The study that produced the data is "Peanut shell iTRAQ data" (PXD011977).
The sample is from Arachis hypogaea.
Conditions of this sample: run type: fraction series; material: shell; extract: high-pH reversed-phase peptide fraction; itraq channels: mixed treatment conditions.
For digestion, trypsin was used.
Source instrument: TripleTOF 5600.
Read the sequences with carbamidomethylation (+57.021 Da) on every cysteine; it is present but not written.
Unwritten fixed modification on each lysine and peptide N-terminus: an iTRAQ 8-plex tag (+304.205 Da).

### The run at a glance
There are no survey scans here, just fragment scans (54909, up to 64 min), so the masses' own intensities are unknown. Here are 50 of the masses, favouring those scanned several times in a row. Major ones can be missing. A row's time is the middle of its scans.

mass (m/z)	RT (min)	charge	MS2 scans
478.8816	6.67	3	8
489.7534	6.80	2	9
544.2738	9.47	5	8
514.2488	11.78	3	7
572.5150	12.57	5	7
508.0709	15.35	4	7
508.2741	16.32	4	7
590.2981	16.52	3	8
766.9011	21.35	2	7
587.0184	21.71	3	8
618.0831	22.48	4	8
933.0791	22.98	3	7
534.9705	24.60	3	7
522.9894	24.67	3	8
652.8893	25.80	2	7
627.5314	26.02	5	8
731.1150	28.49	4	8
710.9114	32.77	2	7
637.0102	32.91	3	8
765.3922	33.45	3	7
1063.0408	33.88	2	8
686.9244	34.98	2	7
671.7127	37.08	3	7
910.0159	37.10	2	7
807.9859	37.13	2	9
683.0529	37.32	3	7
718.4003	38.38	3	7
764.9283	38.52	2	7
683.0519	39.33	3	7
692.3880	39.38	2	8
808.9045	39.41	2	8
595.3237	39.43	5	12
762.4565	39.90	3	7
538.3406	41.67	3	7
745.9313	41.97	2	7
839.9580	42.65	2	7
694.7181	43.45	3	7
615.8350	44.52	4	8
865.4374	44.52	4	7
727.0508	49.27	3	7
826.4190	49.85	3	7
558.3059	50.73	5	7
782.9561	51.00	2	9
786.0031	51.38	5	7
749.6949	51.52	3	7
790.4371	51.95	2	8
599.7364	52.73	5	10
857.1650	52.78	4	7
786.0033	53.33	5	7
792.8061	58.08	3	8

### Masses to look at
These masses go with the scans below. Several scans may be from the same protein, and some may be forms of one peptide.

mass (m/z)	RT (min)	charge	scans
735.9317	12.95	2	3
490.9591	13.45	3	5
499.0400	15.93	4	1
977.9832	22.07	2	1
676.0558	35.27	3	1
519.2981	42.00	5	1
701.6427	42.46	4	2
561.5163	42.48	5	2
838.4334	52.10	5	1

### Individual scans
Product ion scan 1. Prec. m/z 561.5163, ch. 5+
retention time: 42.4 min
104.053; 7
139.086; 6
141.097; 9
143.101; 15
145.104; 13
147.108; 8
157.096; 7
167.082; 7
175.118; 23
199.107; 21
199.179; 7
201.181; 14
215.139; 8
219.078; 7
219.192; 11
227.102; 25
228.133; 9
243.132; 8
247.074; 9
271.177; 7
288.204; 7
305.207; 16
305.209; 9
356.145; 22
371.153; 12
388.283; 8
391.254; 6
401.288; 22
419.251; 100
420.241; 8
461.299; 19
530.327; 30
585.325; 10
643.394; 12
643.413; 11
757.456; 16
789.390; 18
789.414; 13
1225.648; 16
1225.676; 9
Peak labels:
y1 +R 175.118
y2 +I 288.204
y3 +L 401.288
y4 +E 530.327
y5 +L 643.413
y6 +N 757.456
y10 1225.676
b1 +N 419.251
b5 789.414
y2-17 271.177
b3-18 585.325
internal-PE-28 199.107
internal-EL-28 215.139
internal-DM-28 219.078
internal-PE 227.102
internal-LN 228.133
internal-EL 243.132
internal-DM 247.074
internal-PEE 356.145
internal-PSAD 371.153
imm M 104.053
Sequence: NPSADMLLKPEELNLELIR, 99%
Protein: fructokinase (Ahy_B08g094306, A0A444Y8R8)

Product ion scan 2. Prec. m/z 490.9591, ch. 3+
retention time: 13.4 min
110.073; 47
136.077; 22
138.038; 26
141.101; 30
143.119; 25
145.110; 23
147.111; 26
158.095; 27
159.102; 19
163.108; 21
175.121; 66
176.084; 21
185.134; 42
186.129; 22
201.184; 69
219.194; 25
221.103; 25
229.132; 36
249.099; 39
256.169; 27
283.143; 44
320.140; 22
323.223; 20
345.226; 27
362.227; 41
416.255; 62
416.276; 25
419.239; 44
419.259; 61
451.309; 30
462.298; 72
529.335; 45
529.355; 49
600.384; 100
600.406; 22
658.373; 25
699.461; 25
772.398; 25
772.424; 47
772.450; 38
Peak labels:
y1 +R 175.121
y3 +VA 345.226
y4 +A 416.255
y5 +I 529.355
y6 +A 600.384
y7 +V 699.461
b2 +GG 419.259
b5 +APA 658.373
b6 +N 772.424
y1-17 158.095
y2-17 229.132
a3 462.298
internal-AIA 256.169
internal-PAN 283.143
Sequence: GGAPANVAIAVAR, 99%
Protein: fructokinase (Ahy_B08g094306, A0A444Y8R8)

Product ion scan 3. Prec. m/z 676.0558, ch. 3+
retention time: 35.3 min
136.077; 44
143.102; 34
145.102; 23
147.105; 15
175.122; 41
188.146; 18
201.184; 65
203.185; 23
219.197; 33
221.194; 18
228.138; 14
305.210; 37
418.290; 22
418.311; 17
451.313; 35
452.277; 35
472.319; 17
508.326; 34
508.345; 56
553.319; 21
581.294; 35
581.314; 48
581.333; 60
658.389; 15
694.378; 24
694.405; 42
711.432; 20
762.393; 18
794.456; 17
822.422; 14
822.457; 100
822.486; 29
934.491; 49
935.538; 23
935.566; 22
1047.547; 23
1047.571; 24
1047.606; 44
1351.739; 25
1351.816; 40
Peak labels:
y1 +K 451.313
b1 +F 452.277
b2 +E 581.314
b3 +L 694.405
b4 +Q 822.457
b5 +I 935.538
a2 553.319
whole tag 305.210
Sequence: FELQIVQENLGK, 99%
Protein: MAR-binding filament-like protein (Ahy_A07g037363, A0A445CII2)

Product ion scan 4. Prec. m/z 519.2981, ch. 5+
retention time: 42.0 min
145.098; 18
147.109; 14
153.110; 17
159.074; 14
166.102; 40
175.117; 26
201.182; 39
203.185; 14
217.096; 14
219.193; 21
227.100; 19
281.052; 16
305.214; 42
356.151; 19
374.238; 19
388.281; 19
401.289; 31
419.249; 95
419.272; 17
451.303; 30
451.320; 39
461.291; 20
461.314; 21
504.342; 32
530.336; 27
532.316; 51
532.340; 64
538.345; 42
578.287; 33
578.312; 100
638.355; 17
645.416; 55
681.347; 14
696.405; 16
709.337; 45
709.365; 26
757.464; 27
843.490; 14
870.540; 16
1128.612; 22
Compared with scan 1, this peptide measures about 211.09 Da lighter. Recurring here: that scan's y1, y3, y4 and y6. Moved by the same mass: scan 1's b5 to 578.312 (b3 here).
Peak labels:
y1 +R 175.117
y3 +LI 401.289
y4 +E 530.336
y6 +NL 757.464
y7 +L 870.540
y9 +EE 1128.612
b3 +SAD 578.312
b4 +M 709.337
whole tag 305.214
Sequence: SADMLLKPEELNLELIR, 99%
Protein: fructokinase (Ahy_B08g094306, A0A444Y8R8)

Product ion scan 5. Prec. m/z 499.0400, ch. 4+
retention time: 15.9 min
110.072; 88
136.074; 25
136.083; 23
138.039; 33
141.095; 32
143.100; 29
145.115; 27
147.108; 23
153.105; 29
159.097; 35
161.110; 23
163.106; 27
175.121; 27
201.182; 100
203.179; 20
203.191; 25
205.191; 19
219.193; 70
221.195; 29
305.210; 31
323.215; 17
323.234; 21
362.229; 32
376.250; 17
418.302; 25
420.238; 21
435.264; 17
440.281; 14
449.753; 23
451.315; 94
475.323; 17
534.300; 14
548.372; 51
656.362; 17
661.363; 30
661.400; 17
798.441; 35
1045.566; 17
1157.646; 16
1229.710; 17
Peak labels:
y1 +K 451.315
y2 +P 548.372
b1 +L 418.302
b2 +G 475.323
b5 +ADH 798.441
b8 +FIV 1157.646
imm H 110.072
Sequence: LGADHFIVSSNPK, 40%
Protein: Enoyl reductase (ER) domain-containing protein (Ahy_A06g026200, A0A445CJQ3), if the peptide is right

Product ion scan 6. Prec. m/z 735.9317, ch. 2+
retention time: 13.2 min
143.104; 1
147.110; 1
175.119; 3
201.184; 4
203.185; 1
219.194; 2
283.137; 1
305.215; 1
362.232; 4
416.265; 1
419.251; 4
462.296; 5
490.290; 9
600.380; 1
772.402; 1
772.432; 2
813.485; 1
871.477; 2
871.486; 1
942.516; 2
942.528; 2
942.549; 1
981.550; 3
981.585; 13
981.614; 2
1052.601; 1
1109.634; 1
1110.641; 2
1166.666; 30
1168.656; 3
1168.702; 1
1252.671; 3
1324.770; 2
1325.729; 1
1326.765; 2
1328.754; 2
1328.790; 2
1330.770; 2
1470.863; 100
The same neutral mass as scan 2, in a different charge state and at about the same time. Shared peaks include scan 2's b2, b6, y1, y4 and y6.
Peak labels:
y1 +R 175.119
y4 +AVA 416.265
y6 +AI 600.380
y8 +NV 813.485
y10 +PA 981.585
y11 +A 1052.601
y12 +G 1109.634
b1 +G 362.232
b2 +G 419.251
b3 +A 490.290
b6 +PAN 772.432
b7 +V 871.486
b8 +A 942.528
a3 462.296
prec 1470.863
internal-PAN 283.137
Sequence: GGAPANVAIAVAR, 99%
Protein: fructokinase (Ahy_B08g094306, A0A444Y8R8)

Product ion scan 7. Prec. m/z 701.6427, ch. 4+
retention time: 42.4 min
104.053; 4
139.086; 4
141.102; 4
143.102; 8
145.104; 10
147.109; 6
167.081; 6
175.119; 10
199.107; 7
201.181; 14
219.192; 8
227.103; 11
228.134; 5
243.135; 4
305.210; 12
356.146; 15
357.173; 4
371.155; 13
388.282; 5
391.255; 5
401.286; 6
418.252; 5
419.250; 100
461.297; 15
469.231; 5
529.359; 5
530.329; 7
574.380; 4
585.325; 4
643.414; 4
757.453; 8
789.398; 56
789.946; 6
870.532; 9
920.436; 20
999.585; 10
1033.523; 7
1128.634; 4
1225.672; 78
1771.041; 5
The same neutral mass as scan 1, at another charge and at about the same time. The peaks in common include that scan's b1, b5, y1, y3, y4, y5, y6 and y10.
Peak labels:
y1 +R 175.119
y3 +LI 401.286
y4 +E 530.329
y5 +L 643.414
y6 +N 757.453
y7 +L 870.532
y8 +E 999.585
y9 +E 1128.634
y10 +P 1225.672
y12 +LK 1771.041
b1 +N 419.250
b5 789.398
b6 +M 920.436
b7 +L 1033.523
b9^2+ +LK 789.946
b3-18 585.325
a1 391.255
internal-PE-28 199.107
internal-PE 227.103
internal-LN 228.134
internal-PEE 356.146
internal-ELN 357.173
internal-PSAD 371.155
imm M 104.053
whole tag 305.210
Sequence: NPSADMLLKPEELNLELIR, 99%
Protein: fructokinase (Ahy_B08g094306, A0A444Y8R8)

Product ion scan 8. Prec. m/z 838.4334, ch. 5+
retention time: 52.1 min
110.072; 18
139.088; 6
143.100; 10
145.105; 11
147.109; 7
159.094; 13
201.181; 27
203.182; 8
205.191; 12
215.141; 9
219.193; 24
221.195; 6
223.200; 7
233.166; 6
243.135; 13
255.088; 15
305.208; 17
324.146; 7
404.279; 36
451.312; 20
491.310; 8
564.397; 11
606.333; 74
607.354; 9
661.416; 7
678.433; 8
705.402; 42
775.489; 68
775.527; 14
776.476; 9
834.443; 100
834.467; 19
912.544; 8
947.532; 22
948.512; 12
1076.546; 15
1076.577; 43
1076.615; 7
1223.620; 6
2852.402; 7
Peak labels:
y1 +K 451.312
y2 +L 564.397
y3 +N 678.433
y4 +P 775.489
y5 +H 912.544
y20 2852.402
b1 +V 404.279
b2 +S 491.310
b3 +D 606.333
b4 +V 705.402
b5 +E 834.443
b6 +L 947.532
b7 +E 1076.577
b8 +F 1223.620
y3-17 661.416
imm H 110.072
imm W 159.094
whole tag 305.208
Sequence: VSDVELEFLTGSDKIDDESAMSLWHPNLK, 90%
Protein: a variant or close relative of fructokinase (Ahy_B08g094306, A0A444Y8R8)

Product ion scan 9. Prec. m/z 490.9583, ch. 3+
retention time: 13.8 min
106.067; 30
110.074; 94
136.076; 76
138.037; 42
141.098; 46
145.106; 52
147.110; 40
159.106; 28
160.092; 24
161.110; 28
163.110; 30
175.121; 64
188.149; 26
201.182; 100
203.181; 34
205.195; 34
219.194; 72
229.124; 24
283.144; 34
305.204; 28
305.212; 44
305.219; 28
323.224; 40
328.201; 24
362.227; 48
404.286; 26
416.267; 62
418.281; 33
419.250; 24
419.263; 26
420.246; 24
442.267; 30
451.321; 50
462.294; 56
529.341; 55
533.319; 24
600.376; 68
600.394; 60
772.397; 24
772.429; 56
Same precursor as scan 2 and at about the same time. Recurring here: scan 2's b2, b6, y1 and y6.
Peak labels:
y1 +R 175.121
y4 +AVA 416.267
y5 +I 529.341
y6 +A 600.376
b2 +GG 419.250
b6 772.429
y3-17 328.201
a3 462.294
whole tag 305.212
Sequence: GGAPANVAIAVAR, 99%
Protein: fructokinase (Ahy_B08g094306, A0A444Y8R8)

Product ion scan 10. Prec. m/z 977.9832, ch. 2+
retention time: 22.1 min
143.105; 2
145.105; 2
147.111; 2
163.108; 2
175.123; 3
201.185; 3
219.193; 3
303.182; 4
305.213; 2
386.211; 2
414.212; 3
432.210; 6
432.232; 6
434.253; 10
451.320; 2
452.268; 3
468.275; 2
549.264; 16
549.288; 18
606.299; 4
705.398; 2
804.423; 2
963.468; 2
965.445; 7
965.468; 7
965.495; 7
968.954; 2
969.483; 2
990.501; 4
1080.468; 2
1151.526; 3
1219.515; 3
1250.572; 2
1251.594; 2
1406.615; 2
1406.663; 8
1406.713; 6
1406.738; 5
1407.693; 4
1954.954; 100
Peak labels:
y3 +GAR 303.182
y9 965.468
y11 +AD 1151.526
y14 +GVV 1406.713
b1 +E 434.253
b2 +N(deam) 549.288
b3 +G 606.299
b7 990.501
y4-18 414.212
prec-17^2+ 969.483
prec 1954.954
whole tag 305.213
Sequence: EN(deam)GVVADGITFDQ(deam)GAR, 55%
Protein: fructokinase (Ahy_B08g094306, A0A444Y8R8), if the peptide is right

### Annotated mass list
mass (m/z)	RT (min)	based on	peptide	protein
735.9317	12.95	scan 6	GGAPANVAIAVAR	fructokinase (A0A444Y8R8)
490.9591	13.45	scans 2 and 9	GGAPANVAIAVAR	fructokinase (A0A444Y8R8)
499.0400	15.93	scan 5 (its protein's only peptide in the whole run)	LGADHFIVSSNPK (only a guess)	Enoyl reductase (ER) domain-containing protein (A0A445CJQ3), if the peptide is right (rests on one peptide)
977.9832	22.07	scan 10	EN(deam)GVVADGITFDQ(deam)GAR (uncertain)	fructokinase (A0A444Y8R8), if the peptide is right
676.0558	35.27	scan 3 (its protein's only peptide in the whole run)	FELQIVQENLGK	MAR-binding filament-like protein (A0A445CII2) (rests on one peptide)
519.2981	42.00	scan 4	SADMLLKPEELNLELIR	fructokinase (A0A444Y8R8)
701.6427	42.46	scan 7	NPSADMLLKPEELNLELIR	fructokinase (A0A444Y8R8)
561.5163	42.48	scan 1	NPSADMLLKPEELNLELIR	fructokinase (A0A444Y8R8)
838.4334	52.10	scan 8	VSDVELEFLTGSDKIDDESAMSLWHPNLK	a variant or close relative of fructokinase (A0A444Y8R8)

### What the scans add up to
- Scans 1, 2, 4, 6, 7, 8 and 9: 4 peptides of fructokinase (Ahy_B08g094306, A0A444Y8R8) or of its close relatives. Scan 10 may belong here too.